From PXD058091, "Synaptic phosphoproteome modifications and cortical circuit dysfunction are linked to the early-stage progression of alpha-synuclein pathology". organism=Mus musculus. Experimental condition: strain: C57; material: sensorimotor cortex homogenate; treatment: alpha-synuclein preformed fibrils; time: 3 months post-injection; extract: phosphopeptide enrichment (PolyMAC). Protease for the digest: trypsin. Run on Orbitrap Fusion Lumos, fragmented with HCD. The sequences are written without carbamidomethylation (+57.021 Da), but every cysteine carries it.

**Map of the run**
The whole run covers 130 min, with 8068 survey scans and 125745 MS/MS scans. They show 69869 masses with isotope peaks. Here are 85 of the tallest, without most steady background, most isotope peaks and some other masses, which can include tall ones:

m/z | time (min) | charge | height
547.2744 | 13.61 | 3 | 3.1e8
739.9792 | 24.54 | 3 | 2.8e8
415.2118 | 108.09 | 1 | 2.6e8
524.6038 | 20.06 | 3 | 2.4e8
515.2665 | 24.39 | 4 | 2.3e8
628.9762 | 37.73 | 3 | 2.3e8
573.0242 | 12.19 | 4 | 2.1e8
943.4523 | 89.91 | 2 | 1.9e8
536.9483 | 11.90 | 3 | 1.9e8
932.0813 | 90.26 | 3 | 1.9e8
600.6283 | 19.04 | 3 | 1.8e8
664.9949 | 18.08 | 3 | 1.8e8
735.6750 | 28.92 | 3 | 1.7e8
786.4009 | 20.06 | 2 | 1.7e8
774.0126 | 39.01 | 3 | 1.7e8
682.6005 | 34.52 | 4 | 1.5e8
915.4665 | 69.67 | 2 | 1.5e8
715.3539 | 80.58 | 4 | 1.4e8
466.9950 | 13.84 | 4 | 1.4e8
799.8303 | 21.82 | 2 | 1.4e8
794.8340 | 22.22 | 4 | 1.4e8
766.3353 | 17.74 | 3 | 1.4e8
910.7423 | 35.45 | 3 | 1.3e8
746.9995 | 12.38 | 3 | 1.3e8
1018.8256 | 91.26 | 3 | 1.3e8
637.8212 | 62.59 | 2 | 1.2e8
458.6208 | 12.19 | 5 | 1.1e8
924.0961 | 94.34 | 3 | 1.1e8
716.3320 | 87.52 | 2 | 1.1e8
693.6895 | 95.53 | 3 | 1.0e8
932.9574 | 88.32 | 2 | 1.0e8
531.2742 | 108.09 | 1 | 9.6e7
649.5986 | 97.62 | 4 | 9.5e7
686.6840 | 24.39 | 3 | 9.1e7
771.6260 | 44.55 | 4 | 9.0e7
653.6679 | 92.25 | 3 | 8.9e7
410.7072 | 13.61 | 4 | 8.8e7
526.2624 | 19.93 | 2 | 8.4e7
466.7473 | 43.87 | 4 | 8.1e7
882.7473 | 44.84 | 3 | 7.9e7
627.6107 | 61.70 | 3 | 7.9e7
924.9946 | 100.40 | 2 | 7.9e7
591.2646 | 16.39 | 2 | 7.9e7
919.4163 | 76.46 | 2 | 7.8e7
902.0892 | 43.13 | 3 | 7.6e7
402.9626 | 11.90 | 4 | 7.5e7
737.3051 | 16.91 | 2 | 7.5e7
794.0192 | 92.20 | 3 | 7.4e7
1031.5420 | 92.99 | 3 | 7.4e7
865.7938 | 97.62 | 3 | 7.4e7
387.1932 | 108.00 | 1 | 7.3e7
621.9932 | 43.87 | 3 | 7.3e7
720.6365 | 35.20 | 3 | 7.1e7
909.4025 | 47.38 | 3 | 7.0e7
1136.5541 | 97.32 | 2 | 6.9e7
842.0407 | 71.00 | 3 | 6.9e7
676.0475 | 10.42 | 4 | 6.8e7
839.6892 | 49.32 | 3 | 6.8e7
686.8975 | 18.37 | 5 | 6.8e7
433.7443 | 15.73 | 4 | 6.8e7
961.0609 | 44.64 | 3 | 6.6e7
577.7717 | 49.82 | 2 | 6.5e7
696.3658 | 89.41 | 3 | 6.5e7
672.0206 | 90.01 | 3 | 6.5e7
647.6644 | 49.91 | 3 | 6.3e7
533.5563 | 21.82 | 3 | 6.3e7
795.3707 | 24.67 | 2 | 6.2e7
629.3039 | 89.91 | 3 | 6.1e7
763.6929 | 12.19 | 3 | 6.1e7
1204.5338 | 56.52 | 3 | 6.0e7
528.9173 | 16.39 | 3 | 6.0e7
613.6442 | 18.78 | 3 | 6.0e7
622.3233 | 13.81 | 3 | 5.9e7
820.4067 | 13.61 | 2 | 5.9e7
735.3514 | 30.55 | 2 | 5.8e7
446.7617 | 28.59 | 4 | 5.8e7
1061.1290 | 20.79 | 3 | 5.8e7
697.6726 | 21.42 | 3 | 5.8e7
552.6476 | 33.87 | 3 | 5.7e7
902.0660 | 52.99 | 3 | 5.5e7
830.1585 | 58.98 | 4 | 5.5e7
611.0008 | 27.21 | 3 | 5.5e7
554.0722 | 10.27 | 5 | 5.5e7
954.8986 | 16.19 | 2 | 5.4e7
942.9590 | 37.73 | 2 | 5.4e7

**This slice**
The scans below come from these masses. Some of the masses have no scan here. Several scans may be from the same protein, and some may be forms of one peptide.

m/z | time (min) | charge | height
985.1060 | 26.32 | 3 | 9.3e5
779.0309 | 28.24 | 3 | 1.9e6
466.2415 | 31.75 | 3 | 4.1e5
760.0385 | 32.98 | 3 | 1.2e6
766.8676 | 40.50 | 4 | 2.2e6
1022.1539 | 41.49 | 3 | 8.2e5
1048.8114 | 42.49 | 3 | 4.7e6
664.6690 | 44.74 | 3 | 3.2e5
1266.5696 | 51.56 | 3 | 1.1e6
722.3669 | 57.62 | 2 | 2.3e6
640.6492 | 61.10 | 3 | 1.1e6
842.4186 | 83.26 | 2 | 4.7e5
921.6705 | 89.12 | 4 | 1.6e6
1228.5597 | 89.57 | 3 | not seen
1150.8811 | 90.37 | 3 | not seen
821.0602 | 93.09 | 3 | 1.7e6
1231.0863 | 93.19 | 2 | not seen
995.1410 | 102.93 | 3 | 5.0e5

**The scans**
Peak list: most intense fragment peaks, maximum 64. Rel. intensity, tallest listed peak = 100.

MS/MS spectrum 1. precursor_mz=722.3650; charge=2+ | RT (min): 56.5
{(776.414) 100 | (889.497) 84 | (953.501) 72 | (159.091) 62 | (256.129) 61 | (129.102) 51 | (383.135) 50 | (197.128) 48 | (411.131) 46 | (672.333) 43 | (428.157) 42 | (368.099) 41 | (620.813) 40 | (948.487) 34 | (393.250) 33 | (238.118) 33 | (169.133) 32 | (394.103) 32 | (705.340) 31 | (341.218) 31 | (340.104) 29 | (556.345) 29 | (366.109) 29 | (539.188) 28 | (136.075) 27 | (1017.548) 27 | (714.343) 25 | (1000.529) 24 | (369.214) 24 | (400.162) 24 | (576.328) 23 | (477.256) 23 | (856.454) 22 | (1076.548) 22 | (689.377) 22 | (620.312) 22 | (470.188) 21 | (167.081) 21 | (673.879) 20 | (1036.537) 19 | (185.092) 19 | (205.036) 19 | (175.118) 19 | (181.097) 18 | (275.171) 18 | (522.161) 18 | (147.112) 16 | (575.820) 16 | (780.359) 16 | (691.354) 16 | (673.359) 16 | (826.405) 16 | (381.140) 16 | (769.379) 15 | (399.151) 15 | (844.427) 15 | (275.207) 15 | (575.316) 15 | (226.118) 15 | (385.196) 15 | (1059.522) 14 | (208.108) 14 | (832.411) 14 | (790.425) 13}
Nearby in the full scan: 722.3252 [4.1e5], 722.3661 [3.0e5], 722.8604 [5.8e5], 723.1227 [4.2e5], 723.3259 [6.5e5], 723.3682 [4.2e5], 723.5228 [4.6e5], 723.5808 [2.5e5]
Matched peaks: {"y(1) +K": 147.112, "y(3) +AG": 275.171, "b(7)": 691.354, "b(8) +V": 790.425, "b(9) +Y": 953.501, "b(12)²⁺ +SEA": 620.813, "y(1)-H2O": 129.102, "Y immonium": 136.075}
Proposed peptide: AQPHASVVYSEAGK
Est. probability: 0.25
From: Nuclear receptor corepressor 1 (Ncor1, Q60974), if the peptide is right

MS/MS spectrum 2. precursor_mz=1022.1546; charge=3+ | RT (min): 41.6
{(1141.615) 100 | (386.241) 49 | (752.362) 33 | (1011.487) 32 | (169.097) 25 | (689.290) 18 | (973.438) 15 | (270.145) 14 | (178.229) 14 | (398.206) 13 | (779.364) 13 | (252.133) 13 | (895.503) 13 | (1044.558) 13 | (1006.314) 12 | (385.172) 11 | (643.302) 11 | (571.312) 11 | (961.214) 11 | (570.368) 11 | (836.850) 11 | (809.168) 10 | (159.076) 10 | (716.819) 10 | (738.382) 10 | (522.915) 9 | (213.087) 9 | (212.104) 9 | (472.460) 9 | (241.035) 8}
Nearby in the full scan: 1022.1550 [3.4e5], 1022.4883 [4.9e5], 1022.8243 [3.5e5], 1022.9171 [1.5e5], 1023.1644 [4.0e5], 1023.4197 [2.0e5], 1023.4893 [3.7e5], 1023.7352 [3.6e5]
Matched peaks: {"y(4)": 386.241, "y(6) +AL": 570.368, "y(11)": 1044.558, "y(12) +P": 1141.615, "y(12)²⁺": 571.312, "b(2) +SA": 159.076, "b(11)-H3PO4": 1011.487, "internal PA": 169.097, "internal PAT-H2O": 252.133, "internal PAT": 270.145, "internal PATD": 385.172}
Proposed peptide: SAT(+79.97)PATDGRATPATEESTVPATQSSALPAAK
Est. probability: 0.25
Runners-up: SATPATDGRAT(+79.97)PATEESTVPATQSSALPAAK, probability 0.20
From: CaM kinase-like vesicle-associated protein (Camkv, Q3UHL1), if the peptide is right

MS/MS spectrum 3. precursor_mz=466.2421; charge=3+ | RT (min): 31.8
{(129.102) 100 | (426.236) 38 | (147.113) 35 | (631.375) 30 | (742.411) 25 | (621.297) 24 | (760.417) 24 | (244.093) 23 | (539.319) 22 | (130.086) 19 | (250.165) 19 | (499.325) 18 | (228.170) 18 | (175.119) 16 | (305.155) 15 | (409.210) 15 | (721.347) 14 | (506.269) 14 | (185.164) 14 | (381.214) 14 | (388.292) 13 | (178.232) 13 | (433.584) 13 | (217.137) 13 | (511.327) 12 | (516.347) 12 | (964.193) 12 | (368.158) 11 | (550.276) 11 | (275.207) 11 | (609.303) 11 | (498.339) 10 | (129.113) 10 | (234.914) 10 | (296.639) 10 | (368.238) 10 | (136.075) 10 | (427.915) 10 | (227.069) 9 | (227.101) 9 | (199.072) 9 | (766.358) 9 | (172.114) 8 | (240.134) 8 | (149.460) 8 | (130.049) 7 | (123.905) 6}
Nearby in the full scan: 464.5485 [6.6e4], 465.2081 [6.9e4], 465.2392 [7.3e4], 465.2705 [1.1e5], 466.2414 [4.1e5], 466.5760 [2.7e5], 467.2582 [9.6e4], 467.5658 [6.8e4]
Matched peaks: {"y(1) +K": 147.113, "y(2) +K": 275.207, "y(3) +L": 388.292, "y(4) +Q": 516.347, "y(5) +D": 631.375, "y(6) +E": 760.417, "b(2) +KV": 228.170, "y(1)-H2O": 129.102, "y(1)-NH3": 130.086, "y(4)-H2O": 498.339, "y(4)-NH3": 499.325, "y(4)-NH3²⁺": 250.165, "y(6)-H2O": 742.411, "b(4)-H3PO4": 426.236, "b(5)-H3PO4": 539.319, "p-H3PO4³⁺": 433.584}
Proposed peptide: KVS(+79.97)EIEDQLKK
Est. probability: 0.99
From: Golgb1 protein (Golgb1, B2RWW2)

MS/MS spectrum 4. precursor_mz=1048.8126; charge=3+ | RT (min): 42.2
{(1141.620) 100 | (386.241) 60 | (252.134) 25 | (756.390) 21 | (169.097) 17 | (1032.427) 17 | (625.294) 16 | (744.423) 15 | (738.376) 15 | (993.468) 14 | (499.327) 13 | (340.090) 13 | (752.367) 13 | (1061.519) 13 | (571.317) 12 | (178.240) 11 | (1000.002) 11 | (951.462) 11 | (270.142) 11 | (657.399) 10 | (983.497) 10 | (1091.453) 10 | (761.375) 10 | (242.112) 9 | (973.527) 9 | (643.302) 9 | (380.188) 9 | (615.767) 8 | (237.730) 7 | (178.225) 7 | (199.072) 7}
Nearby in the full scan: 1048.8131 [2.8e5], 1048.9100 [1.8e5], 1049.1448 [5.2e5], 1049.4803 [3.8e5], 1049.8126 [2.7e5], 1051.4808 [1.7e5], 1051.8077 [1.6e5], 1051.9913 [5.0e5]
Matched peaks: {"y(4)": 386.241, "y(5) +L": 499.327, "y(7) +SA": 657.399, "y(8) +S": 744.423, "y(10) +TQ": 973.527, "y(12) +PA": 1141.620, "y(12)²⁺": 571.317, "b(3) +SAT(+79.97)": 340.090, "b(3)-H3PO4": 242.112, "b(11)-H3PO4": 1091.453, "internal PA": 169.097}
Proposed peptide: SAT(+79.97)PATDGRAT(+79.97)PATEESTVPATQSSALPAAK
Est. probability: 0.35
Runners-up: S(+79.97)ATPATDGRAT(+79.97)PATEESTVPATQSSALPAAK, probability 0.20; SAT(+79.97)PAT(+79.97)DGRATPATEESTVPATQSSALPAAK, probability 0.05; SAT(+79.97)PATDGRATPATEES(+79.97)TVPATQSSALPAAK, probability 0.05
From: CaM kinase-like vesicle-associated protein (Camkv, Q3UHL1), if the peptide is right

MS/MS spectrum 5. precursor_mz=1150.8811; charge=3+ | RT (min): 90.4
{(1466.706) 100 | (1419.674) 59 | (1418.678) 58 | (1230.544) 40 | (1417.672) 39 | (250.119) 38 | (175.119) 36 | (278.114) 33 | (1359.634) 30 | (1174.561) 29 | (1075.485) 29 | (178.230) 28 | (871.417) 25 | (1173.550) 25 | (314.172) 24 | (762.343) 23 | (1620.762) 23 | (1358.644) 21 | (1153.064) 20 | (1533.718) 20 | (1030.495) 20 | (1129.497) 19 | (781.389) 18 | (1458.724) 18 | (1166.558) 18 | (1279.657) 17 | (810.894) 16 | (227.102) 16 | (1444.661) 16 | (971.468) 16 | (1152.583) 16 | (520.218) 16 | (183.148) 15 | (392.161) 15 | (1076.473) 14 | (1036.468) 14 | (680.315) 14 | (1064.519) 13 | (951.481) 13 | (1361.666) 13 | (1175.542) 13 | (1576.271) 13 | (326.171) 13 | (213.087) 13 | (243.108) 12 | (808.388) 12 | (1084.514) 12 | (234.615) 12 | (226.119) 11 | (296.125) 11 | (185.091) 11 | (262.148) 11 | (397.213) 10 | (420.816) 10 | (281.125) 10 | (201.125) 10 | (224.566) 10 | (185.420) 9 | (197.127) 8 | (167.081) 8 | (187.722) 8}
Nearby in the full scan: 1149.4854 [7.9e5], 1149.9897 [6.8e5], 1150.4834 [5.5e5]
Matched peaks: {"y(1) +R": 175.119, "y(6)": 871.417, "y(8) +EE": 1129.497, "y(9) +T": 1230.544, "y(10) +K": 1358.644, "y(23)²⁺": 1417.672, "b(2) +NY": 278.114, "b(3) +N": 392.161, "b(4) +Q": 520.218, "b(20)-H2O²⁺": 1152.583, "b(20)-NH3²⁺": 1153.064, "a(2)": 250.119}
Proposed peptide: NYNQPSEVTDRYDLGQVIKTEEFCEIFR
Est. probability: 0.90
From: CaM kinase-like vesicle-associated protein (Camkv, Q3UHL1)

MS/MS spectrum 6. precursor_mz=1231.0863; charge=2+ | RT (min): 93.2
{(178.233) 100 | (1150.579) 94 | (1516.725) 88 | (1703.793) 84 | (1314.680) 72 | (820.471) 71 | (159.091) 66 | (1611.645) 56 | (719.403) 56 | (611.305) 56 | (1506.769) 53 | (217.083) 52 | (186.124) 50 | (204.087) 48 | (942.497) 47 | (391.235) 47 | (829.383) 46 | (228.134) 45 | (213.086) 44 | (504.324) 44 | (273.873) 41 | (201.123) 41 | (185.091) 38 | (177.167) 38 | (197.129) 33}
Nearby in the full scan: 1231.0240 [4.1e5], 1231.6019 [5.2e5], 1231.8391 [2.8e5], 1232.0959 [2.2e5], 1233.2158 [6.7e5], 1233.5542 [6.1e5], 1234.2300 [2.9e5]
Matched peaks: {"y(3) +MLK": 391.235, "y(4) +L": 504.324, "y(6) +SQ": 719.403, "y(7) +T": 820.471, "y(11)": 1314.680, "y(13) +SD": 1516.725, "b(2) +GK": 186.124, "W immonium": 159.091}
Proposed peptide: GKSEVEEWSDMYTVTSQLMLK
Est. probability: 0.90
From: Cell adhesion molecule 1 (Cadm1, Q8R5M8)

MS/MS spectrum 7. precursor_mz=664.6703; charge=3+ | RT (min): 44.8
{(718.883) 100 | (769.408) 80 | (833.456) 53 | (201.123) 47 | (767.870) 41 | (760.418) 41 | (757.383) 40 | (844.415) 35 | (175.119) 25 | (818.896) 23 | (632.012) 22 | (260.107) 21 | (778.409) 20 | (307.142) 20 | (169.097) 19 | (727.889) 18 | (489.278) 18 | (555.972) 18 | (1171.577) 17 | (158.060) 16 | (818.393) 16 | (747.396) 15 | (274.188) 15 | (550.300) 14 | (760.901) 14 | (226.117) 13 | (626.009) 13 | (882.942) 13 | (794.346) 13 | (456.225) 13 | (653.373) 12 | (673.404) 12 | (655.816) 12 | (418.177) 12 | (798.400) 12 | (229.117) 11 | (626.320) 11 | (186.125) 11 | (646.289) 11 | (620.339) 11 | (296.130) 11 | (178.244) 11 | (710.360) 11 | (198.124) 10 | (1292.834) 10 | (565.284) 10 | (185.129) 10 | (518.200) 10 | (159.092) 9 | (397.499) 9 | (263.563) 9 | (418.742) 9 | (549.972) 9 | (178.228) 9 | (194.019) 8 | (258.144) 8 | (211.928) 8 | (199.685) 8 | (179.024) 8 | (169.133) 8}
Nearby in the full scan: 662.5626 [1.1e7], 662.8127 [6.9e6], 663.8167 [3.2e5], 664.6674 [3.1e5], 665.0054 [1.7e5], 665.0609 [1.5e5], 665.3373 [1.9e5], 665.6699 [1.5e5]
Matched peaks: {"y(1) +R": 175.119, "y(4) +SVQ": 489.278, "y(6) +AL": 673.404, "y(7) +S": 760.418, "y(14)²⁺": 767.870, "y(15)²⁺ +T": 818.393, "y(17)³⁺ +LK": 626.320, "b(2) +DL": 229.117, "y(14)-H3PO4²⁺": 718.883, "y(15)-H3PO4²⁺": 769.408, "y(16)-H3PO4²⁺": 833.456, "a(2)": 201.123, "p-H3PO4³⁺": 632.012, "internal AL": 185.129, "y(15)²⁺ M+1": 818.896}
Proposed peptide: DLKTPRPGS(+79.97)AESALSVQR
Est. probability: 0.80
From: Palmitoyltransferase ZDHHC8 (Zdhhc8, Q5Y5T5), if the peptide is right

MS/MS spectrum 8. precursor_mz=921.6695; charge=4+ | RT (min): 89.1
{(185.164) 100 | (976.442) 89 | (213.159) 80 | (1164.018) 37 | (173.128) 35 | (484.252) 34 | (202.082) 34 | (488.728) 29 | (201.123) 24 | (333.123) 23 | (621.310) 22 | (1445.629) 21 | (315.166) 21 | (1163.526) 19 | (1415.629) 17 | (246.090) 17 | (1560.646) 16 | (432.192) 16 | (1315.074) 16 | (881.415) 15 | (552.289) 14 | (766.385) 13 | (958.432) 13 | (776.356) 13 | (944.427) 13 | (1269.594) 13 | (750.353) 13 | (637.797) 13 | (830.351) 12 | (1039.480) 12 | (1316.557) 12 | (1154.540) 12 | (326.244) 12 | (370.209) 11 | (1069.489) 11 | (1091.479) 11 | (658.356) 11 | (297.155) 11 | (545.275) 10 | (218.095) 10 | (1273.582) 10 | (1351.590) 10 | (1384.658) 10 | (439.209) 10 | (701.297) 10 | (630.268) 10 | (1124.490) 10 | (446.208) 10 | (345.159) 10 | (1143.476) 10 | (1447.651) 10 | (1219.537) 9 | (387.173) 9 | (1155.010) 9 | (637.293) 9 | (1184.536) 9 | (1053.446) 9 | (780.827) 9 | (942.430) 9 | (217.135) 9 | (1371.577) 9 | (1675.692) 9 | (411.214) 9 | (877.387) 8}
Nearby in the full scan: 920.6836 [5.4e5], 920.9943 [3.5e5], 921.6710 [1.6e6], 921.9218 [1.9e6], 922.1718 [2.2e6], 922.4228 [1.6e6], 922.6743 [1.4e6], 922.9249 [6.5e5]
Matched peaks: {"y(4)": 484.252, "y(5) +H": 621.310, "y(6) +E": 750.353, "y(8) +PE": 976.442, "y(8)²⁺": 488.728, "y(9) +D": 1091.479, "b(2) +VI": 213.159, "b(3) +L": 326.244, "b(6) +SNM": 658.356, "y(8)-H2O": 958.432, "y(11)-H3PO4": 1273.582, "y(11)-H3PO4²⁺": 637.293, "y(13)-H3PO4": 1445.629, "y(14)-H3PO4": 1560.646, "y(14)-H3PO4²⁺": 780.827, "y(15)-H3PO4": 1675.692, "y(17)-H3PO4²⁺": 944.427, "y(21)-H3PO4²⁺": 1163.526, "y(24)-H3PO4²⁺": 1315.074, "a(2)": 185.164, "internal LS-CO": 173.128, "internal LS": 201.123, "internal SN": 202.082, "internal NM-CO": 218.095, "internal NM": 246.090, "internal LSN-H2O": 297.155, "internal LSN": 315.166, "internal SNM": 333.123, "internal NMV": 345.159, "internal SNMV": 432.192, "internal PFGH": 439.209, "internal LSNM": 446.208, "internal PEEHH": 630.268, "internal PEEHHA": 701.297, "y(11)-H3PO4²⁺ M+1": 637.797, "y(21)-H3PO4²⁺ M+1": 1164.018}
Proposed peptide: VILSNMVSISSEPFGHLVDDGDIS(+79.97)DPEEHHAEK
Est. probability: 0.90
From: EARP and GARP complex-interacting protein 1 (Eipr1, Q8K0G5)

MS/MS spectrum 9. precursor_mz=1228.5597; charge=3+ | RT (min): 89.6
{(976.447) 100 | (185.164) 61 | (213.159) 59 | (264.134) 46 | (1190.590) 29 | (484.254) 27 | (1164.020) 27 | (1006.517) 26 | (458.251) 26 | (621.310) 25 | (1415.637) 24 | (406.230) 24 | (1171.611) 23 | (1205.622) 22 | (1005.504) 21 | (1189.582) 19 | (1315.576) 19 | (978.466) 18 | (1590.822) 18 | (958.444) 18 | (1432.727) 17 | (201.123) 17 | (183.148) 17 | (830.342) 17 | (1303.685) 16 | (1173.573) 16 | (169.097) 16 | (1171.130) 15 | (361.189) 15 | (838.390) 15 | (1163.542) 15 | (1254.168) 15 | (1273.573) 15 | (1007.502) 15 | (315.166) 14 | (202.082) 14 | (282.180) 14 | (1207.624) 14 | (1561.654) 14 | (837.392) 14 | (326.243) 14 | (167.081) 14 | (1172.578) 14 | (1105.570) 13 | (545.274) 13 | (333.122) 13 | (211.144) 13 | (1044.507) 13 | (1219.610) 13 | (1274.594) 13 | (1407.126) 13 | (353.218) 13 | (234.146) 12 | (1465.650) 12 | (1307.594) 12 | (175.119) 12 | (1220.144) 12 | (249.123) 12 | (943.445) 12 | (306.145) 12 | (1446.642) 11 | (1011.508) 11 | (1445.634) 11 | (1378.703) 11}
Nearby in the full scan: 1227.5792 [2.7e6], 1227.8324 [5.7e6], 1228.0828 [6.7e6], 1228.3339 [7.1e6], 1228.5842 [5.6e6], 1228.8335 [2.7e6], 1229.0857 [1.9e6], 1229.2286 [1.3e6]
Same neutral mass as scan 8, at another charge and at about the same time. Recurring here: scan 8's b(2), b(3), y(4), y(5) and y(8).
Matched peaks: {"y(4)": 484.254, "y(5) +H": 621.310, "y(8) +PEE": 976.447, "b(2) +VI": 213.159, "b(3) +L": 326.243, "y(8)-H2O": 958.444, "y(11)-H3PO4": 1273.573, "y(13)-H3PO4": 1445.634, "a(2)": 185.164, "internal LSN": 315.166, "internal SNM": 333.122, "y(13)-H3PO4 M+1": 1446.642}
Proposed peptide: VILSNMVSISSEPFGHLVDDGDIS(+79.97)DPEEHHAEK
Est. probability: 0.80
From: EARP and GARP complex-interacting protein 1 (Eipr1, Q8K0G5), if the peptide is right

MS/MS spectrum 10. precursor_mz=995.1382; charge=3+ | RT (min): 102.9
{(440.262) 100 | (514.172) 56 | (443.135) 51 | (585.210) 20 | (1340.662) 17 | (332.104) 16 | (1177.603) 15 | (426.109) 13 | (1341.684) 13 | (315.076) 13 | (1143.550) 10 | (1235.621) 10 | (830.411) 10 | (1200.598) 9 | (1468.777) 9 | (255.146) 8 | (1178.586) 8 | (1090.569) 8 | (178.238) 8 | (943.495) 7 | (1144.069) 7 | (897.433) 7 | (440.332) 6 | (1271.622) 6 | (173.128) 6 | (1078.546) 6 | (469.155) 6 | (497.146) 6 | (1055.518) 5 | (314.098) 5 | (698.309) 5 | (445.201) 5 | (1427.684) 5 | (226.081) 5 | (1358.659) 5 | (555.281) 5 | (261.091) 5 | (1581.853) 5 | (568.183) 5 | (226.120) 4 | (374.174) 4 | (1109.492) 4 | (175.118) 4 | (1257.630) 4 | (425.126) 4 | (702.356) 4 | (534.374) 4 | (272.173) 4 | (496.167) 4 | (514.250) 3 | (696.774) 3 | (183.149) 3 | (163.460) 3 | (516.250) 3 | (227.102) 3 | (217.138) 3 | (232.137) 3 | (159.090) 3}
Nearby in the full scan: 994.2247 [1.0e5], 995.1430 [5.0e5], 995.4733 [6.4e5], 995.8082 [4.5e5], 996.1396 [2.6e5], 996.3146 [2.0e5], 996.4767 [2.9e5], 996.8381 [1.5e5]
Matched peaks: {"y(1) +R": 175.118, "y(2) +P": 272.173, "y(4) +PA": 440.262, "y(5) +D": 555.281, "y(6) +F": 702.356, "y(7) +Q": 830.411, "y(8) +L": 943.495, "y(9) +F": 1090.569, "y(10) +S": 1177.603, "y(11) +Y": 1340.662, "y(12) +K": 1468.777, "y(13) +L": 1581.853, "y(19)²⁺": 1143.550, "y(21)²⁺ +AI": 1235.621, "b(3) +CGN": 332.104, "b(4) +Q(-17.03)": 443.135, "b(5) +A": 514.172, "b(6) +A": 585.210, "y(2)-NH3": 255.146, "b(3)-H2O": 314.098, "b(3)-NH3": 315.076, "b(4)-H2O": 425.126, "b(4)-NH3": 426.109, "b(5)-H2O": 496.167, "b(5)-NH3": 497.146, "b(6)-NH3": 568.183, "internal NQ(-17.03)": 226.081, "internal ME": 261.091, "internal IME": 374.174}
Proposed peptide: CGNQ(-17.03)AAIMELDDTLKYSFLQFDPAPR
Est. probability: 0.70
From: Serine/threonine-protein phosphatase 2A catalytic subunit alpha isoform (Ppp2ca, P63330) (or a close relative), if the peptide is right

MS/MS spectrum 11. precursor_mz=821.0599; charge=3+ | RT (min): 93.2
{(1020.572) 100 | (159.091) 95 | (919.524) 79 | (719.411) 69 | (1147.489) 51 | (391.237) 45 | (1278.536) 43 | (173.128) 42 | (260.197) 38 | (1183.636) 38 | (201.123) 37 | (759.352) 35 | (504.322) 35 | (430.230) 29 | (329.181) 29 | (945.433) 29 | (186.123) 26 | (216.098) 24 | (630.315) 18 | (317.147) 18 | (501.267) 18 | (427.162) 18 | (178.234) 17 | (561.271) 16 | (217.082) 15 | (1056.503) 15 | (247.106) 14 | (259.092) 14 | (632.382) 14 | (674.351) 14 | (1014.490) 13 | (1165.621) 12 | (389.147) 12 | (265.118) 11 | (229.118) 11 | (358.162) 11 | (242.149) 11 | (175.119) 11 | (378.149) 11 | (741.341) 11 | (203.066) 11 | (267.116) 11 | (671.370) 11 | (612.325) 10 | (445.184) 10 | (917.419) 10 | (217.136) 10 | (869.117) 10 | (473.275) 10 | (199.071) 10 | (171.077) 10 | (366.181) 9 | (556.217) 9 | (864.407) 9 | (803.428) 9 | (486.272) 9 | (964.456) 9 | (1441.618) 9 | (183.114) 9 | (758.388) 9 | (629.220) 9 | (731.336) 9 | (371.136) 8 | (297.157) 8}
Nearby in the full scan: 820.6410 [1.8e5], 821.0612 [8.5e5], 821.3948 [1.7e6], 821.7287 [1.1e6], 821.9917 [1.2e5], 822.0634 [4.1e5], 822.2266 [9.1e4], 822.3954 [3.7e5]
The same neutral mass as scan 6, at another charge and at about the same time. Recurring here: that scan's b(2), y(3), y(4) and y(6).
Matched peaks: {"y(2) +LK": 260.197, "y(3) +M": 391.237, "y(4) +L": 504.322, "y(5) +Q": 632.382, "y(6) +S": 719.411, "y(8) +VT": 919.524, "y(9) +T": 1020.572, "y(10) +Y": 1183.636, "b(2) +GK": 186.123, "b(5) +SEV": 501.267, "b(6) +E": 630.315, "b(7) +E": 759.352, "b(8) +W": 945.433, "b(10) +SD": 1147.489, "b(11) +M": 1278.536, "y(7)-NH3": 803.428, "y(10)-H2O": 1165.621, "b(7)-H2O": 741.341, "a(5)": 473.275, "internal TV-CO": 173.128, "internal TV-H2O": 183.114, "internal SE-H2O": 199.071, "internal TV": 201.123, "internal SD": 203.066, "internal SQ": 216.098, "internal SE": 217.082, "internal EV": 229.118, "internal QL": 242.149, "internal YT-H2O": 247.106, "internal EE": 259.092, "internal YT": 265.118, "internal TSQ": 317.147, "internal SQL": 329.181, "internal EVE": 358.162, "internal WSD-H2O": 371.136, "internal WSD": 389.147, "internal TSQL": 430.230, "internal QLML": 486.272, "W immonium": 159.091}
Proposed peptide: GKSEVEEWSDMYTVTSQLMLK
Est. probability: 0.99
From: Cell adhesion molecule 1 (Cadm1, Q8R5M8)

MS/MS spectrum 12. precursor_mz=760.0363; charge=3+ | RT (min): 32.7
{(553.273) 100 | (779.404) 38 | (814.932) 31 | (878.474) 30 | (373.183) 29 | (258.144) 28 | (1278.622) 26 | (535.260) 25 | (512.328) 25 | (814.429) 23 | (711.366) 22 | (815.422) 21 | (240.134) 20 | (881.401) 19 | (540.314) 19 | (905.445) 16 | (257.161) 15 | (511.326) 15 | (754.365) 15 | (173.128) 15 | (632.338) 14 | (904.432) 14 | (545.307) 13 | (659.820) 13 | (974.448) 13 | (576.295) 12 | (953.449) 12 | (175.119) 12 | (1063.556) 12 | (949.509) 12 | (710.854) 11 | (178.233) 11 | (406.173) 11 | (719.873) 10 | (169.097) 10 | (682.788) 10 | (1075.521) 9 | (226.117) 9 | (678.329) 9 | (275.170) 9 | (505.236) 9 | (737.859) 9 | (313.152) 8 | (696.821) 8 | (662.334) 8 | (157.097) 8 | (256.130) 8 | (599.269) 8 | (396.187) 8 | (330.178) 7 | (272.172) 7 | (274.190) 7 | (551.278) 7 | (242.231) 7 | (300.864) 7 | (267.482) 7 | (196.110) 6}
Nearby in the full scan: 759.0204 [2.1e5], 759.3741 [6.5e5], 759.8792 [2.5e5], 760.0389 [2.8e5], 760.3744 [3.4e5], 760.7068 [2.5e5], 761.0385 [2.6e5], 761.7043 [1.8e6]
Matched peaks: {"y(2) +QK": 275.170, "y(5) +GNV": 545.307, "y(6) +S": 632.338, "y(7) +F": 779.404, "y(8) +V": 878.474, "y(9) +A": 949.509, "y(10) +N": 1063.556, "y(16)²⁺": 814.429, "b(3) +ESR": 373.183, "y(2)-H2O": 257.161, "y(2)-NH3": 258.144, "b(5)-H3PO4": 553.273, "b(11)-H2O²⁺": 599.269, "p-NH3³⁺": 754.365, "internal FSGN": 406.173, "y(16)²⁺ M+1": 814.932}
Proposed peptide: ESRPT(+79.97)PPKGANNAVFSGNVQK
Est. probability: 0.90
From: BTB domain containing 8 (Btbd8, Q3TEG0)

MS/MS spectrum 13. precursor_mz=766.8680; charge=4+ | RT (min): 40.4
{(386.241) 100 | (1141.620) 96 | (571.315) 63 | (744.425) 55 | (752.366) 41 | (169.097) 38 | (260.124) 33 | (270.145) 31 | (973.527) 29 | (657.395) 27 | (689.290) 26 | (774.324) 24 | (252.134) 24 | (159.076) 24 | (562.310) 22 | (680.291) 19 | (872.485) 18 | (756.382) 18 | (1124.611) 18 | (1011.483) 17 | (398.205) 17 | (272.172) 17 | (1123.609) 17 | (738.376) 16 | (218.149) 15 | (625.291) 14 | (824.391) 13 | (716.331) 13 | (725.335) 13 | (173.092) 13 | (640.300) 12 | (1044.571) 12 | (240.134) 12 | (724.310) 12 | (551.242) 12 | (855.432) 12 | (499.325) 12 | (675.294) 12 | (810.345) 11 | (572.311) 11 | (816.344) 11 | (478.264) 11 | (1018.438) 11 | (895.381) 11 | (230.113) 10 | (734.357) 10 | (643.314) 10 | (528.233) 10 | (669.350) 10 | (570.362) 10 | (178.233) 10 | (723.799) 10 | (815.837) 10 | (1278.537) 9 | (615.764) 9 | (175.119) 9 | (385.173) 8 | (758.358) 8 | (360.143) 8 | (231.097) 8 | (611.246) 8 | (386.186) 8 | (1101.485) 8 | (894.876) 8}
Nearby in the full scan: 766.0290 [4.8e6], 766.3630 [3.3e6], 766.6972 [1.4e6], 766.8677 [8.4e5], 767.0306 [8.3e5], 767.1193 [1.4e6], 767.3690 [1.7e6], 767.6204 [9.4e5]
Matched peaks: {"y(2) +AK": 218.149, "y(4) +PA": 386.241, "y(5) +L": 499.325, "y(6) +A": 570.362, "y(7) +S": 657.395, "y(8) +S": 744.425, "y(9) +Q": 872.485, "y(10) +T": 973.527, "y(11) +A": 1044.571, "y(12) +P": 1141.620, "y(12)²⁺": 571.315, "b(2) +SA": 159.076, "b(3) +T": 260.124, "y(10)-H2O²⁺": 478.264, "y(12)-H2O": 1123.609, "y(12)-H2O²⁺": 562.310, "b(11)-H3PO4": 1011.483, "internal PA": 169.097, "internal AT": 173.092, "internal TQ": 230.113, "internal TE": 231.097, "internal PAA": 240.134, "internal ATP-H2O": 252.134, "internal ATP": 270.145, "internal TEE": 360.143, "internal PATD": 385.173, "internal PATQ": 398.205, "internal PATEE": 528.233, "y(12)-H2O M+1": 1124.611}
Proposed peptide: SATPATDGRAT(+79.97)PATEESTVPATQSSALPAAK
Est. probability: 0.60
Runners-up: SATPAT(+79.97)DGRATPATEESTVPATQSSALPAAK, probability 0.15
From: CaM kinase-like vesicle-associated protein (Camkv, Q3UHL1), if the peptide is right

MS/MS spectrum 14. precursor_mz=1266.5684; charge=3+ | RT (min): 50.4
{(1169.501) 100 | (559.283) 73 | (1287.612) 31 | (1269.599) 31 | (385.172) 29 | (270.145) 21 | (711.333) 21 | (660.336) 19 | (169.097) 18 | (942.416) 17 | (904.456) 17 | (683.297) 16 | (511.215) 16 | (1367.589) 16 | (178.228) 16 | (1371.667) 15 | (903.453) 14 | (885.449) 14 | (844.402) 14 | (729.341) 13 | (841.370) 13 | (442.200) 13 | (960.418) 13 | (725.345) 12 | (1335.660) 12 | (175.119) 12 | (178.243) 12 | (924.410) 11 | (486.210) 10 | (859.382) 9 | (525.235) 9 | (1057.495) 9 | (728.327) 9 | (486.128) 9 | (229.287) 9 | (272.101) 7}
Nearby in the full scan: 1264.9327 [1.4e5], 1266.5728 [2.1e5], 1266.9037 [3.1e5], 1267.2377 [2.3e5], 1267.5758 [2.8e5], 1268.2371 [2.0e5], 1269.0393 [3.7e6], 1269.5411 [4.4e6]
Matched peaks: {"y(1) +R": 175.119, "y(5)": 559.283, "y(6) +T": 660.336, "y(9) +GSV": 903.453, "y(13)": 1367.589, "b(10)": 859.382, "b(11) +T": 960.418, "b(12) +P": 1057.495, "y(9)-H2O": 885.449, "y(13)-H3PO4": 1269.599, "b(8)-H2O": 683.297, "b(10)-H2O": 841.370, "b(11)-H2O": 942.416, "internal ATP": 270.145, "internal PATD": 385.172}
Proposed peptide: SATPATDGSATPATDGSVTPATDGSITPAT(+79.97)DGSVTPATDR
Est. probability: 0.25
Runners-up: SATPATDGSATPATDGSVTPATDGSITPATDGS(+79.97)VTPATDR, probability 0.20; SATPATDGSATPATDGSVTPATDGSIT(+79.97)PATDGSVTPATDR, probability 0.05
From: CaM kinase-like vesicle-associated protein (Camkv, Q3UHL1), if the peptide is right

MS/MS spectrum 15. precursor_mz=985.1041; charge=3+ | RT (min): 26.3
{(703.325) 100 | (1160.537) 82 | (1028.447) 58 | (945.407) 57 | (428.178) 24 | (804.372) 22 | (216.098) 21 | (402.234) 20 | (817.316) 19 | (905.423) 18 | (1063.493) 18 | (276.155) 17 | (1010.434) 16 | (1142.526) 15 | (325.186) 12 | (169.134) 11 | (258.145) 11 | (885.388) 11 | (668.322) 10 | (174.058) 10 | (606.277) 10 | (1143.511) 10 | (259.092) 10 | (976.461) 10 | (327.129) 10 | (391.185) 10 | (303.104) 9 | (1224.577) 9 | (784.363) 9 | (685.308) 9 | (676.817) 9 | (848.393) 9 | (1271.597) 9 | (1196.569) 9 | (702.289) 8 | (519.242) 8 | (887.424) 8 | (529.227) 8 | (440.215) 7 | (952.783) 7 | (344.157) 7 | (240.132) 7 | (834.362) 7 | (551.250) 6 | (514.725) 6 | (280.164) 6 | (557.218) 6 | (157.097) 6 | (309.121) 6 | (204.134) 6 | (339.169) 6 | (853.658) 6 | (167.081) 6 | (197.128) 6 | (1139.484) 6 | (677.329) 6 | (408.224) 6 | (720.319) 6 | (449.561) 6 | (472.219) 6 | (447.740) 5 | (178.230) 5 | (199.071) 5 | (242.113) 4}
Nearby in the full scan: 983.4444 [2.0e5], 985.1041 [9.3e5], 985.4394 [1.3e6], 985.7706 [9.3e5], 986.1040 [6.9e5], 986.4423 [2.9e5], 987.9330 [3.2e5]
Matched peaks: {"y(2) +EK": 276.155, "y(3) +D": 391.185, "y(5) +GA": 519.242, "y(6) +S": 606.277, "y(7) +P": 703.325, "y(8) +T": 804.372, "y(9) +T": 905.423, "y(10) +A": 976.461, "y(11) +S": 1063.493, "y(12) +P": 1160.537, "b(1) +(+42.01)-M": 174.058, "b(2) +E": 303.104, "b(6)": 702.289, "b(7) +D": 817.316, "b(8) +K": 945.407, "y(2)-H2O": 258.145, "y(7)-H2O": 685.308, "y(9)-H2O": 887.424, "y(12)-H2O": 1142.526, "y(12)-NH3": 1143.511, "y(13)-NH3": 1271.597, "b(9)-H3PO4": 1028.447, "b(9)-H3PO4²⁺": 514.725, "b(11)-H3PO4": 1224.577, "b(12)-H3PO4²⁺": 676.817, "b(14)-H3PO4²⁺": 784.363, "b(15)-H3PO4²⁺": 848.393, "internal PV-CO": 169.134, "internal PV": 197.128, "internal QS": 216.098, "internal PSG": 242.113, "internal EE": 259.092, "internal PVQ": 325.186, "internal QSQ": 344.157, "internal PSGAD": 428.178, "internal QSQQ": 472.219, "internal PSGADE": 557.218}
Proposed peptide: (+42.01)-MEEGGRDKT(+79.97)PVQSQQPSATTPSGADEK
Est. probability: 0.99
From: 26S proteasome non-ATPase regulatory subunit 2 (Psmd2, Q8VDM4)

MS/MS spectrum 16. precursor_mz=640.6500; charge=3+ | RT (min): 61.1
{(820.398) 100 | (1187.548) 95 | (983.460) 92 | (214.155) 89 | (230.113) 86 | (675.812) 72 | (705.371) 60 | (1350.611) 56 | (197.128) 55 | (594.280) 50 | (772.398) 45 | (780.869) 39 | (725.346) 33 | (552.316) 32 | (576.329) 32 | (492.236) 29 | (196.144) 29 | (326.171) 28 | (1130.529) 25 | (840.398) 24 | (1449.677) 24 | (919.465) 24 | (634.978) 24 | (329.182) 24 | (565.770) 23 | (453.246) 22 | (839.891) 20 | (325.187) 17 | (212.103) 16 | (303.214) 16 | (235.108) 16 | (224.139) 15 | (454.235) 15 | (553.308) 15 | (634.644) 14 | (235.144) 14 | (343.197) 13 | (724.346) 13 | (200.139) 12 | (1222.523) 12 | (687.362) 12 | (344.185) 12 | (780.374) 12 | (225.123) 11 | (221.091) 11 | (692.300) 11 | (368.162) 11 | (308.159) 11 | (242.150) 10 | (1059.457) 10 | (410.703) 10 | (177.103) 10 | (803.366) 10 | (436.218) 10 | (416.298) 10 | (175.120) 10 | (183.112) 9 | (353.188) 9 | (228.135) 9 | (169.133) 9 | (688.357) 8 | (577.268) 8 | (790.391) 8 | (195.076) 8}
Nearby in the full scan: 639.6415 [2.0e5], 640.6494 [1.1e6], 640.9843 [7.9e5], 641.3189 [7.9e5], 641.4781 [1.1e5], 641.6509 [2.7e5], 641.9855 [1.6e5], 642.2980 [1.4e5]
Matched peaks: {"y(2) +RK": 303.214, "y(3) +L": 416.298, "y(4) +C": 576.329, "y(5) +E": 705.371, "y(5)²⁺": 353.188, "y(6) +D": 820.398, "y(6)²⁺": 410.703, "y(7) +Y": 983.460, "y(7)²⁺": 492.236, "y(8) +F": 1130.529, "y(8)²⁺": 565.770, "y(9) +G": 1187.548, "y(9)²⁺": 594.280, "y(10) +Y": 1350.611, "y(10)²⁺": 675.812, "y(11) +V": 1449.677, "y(11)²⁺": 725.346, "y(13)²⁺ +TQ": 839.891, "b(2) +QI": 242.150, "b(3) +T": 343.197, "y(3)-NH3²⁺": 200.139, "y(5)-H2O": 687.362, "y(5)-H2O²⁺": 344.185, "y(6)-NH3": 803.366, "y(12)-H2O²⁺": 780.374, "y(12)-NH3²⁺": 780.869, "b(2)-H2O": 224.139, "b(2)-NH3": 225.123, "b(3)-H2O": 325.187, "b(3)-NH3": 326.171, "b(4)-H2O": 453.246, "b(5)-H2O": 552.316, "b(7)-H2O": 772.398, "b(8)-H2O": 919.465, "a(2)": 214.155, "p-H2O³⁺": 634.644, "p-NH3³⁺": 634.978, "internal TQ-H2O": 212.103, "internal YG": 221.091, "internal QV": 228.135, "internal TQ": 230.113, "internal TQV": 329.182, "internal YGF": 368.162, "y(13)²⁺ M+1": 840.398}
Proposed peptide: QITQVYGFYDECLRK
Est. probability: 0.99
From: Serine/threonine-protein phosphatase 2A catalytic subunit alpha isoform (Ppp2ca, P63330) (or a close relative)

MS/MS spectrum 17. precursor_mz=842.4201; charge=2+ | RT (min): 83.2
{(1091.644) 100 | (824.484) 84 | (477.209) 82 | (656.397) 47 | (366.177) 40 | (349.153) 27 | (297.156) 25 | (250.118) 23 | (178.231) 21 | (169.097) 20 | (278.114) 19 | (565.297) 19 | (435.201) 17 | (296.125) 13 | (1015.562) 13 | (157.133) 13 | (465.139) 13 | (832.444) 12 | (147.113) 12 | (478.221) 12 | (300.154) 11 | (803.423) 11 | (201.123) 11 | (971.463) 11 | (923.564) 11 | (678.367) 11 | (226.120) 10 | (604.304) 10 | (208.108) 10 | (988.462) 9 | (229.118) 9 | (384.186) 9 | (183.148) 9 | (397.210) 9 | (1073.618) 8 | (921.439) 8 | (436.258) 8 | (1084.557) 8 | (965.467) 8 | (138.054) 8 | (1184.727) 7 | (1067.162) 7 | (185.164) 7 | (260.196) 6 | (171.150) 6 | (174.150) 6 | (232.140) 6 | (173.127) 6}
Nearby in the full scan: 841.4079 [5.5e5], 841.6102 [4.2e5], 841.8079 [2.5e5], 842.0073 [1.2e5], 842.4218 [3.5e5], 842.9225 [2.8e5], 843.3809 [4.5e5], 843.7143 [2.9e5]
Matched peaks: {"y(1) +K": 147.113, "y(2) +L": 260.196, "y(6)": 656.397, "y(8) +PA": 824.484, "y(9) +V": 923.564, "y(11) +PA": 1091.644, "b(4)": 465.139, "b(3)-H3PO4": 296.125, "internal PAQ": 297.156, "internal LAD": 300.154, "internal PLAD": 397.210, "internal PAVPA": 436.258, "internal PAPLAD": 565.297}
Proposed peptide: (+42.01)-SS(+79.97)PAQPAVPAPLADLK
Est. probability: 0.75
Runners-up: (+42.01)-S(+79.97)SPAQPAVPAPLADLK, probability 0.25
From: Aldehyde dehydrogenase 1A1 (Aldh1a1, P24549)

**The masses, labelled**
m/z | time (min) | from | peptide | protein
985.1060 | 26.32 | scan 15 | (+42.01)-MEEGGRDKT(+79.97)PVQSQQPSATTPSGADEK | Psmd2
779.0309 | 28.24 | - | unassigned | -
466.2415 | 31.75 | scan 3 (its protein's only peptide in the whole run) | KVS(+79.97)EIEDQLKK | Golgb1 (rests on one peptide)
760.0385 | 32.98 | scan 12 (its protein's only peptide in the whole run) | ESRPT(+79.97)PPKGANNAVFSGNVQK | Btbd8 (rests on one peptide)
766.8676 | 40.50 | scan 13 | SATPATDGRAT(+79.97)PATEESTVPATQSSALPAAK (uncertain) | Camkv, if the peptide is right
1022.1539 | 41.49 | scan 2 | SAT(+79.97)PATDGRATPATEESTVPATQSSALPAAK (only a guess) | Camkv, if the peptide is right
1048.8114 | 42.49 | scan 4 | SAT(+79.97)PATDGRAT(+79.97)PATEESTVPATQSSALPAAK (only a guess) | Camkv, if the peptide is right
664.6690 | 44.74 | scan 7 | DLKTPRPGS(+79.97)AESALSVQR (uncertain) | Zdhhc8, if the peptide is right
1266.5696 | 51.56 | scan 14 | SATPATDGSATPATDGSVTPATDGSITPAT(+79.97)DGSVTPATDR (only a guess) | Camkv, if the peptide is right
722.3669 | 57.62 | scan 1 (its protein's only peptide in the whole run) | AQPHASVVYSEAGK (only a guess) | Ncor1, if the peptide is right (rests on one peptide)
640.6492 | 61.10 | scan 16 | QITQVYGFYDECLRK | Ppp2ca (or a close relative)
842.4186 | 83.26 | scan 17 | (+42.01)-SS(+79.97)PAQPAVPAPLADLK (site uncertain) | Aldh1a1
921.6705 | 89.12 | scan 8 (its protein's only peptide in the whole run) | VILSNMVSISSEPFGHLVDDGDIS(+79.97)DPEEHHAEK | Eipr1 (rests on one peptide)
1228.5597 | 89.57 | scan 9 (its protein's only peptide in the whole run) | VILSNMVSISSEPFGHLVDDGDIS(+79.97)DPEEHHAEK (uncertain) | Eipr1, if the peptide is right (rests on one peptide)
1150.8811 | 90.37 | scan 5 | NYNQPSEVTDRYDLGQVIKTEEFCEIFR | Camkv
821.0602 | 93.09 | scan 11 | GKSEVEEWSDMYTVTSQLMLK | Cadm1
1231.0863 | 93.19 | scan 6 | GKSEVEEWSDMYTVTSQLMLK | Cadm1
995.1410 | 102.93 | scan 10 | CGNQ(-17.03)AAIMELDDTLKYSFLQFDPAPR (uncertain) | Ppp2ca (or a close relative), if the peptide is right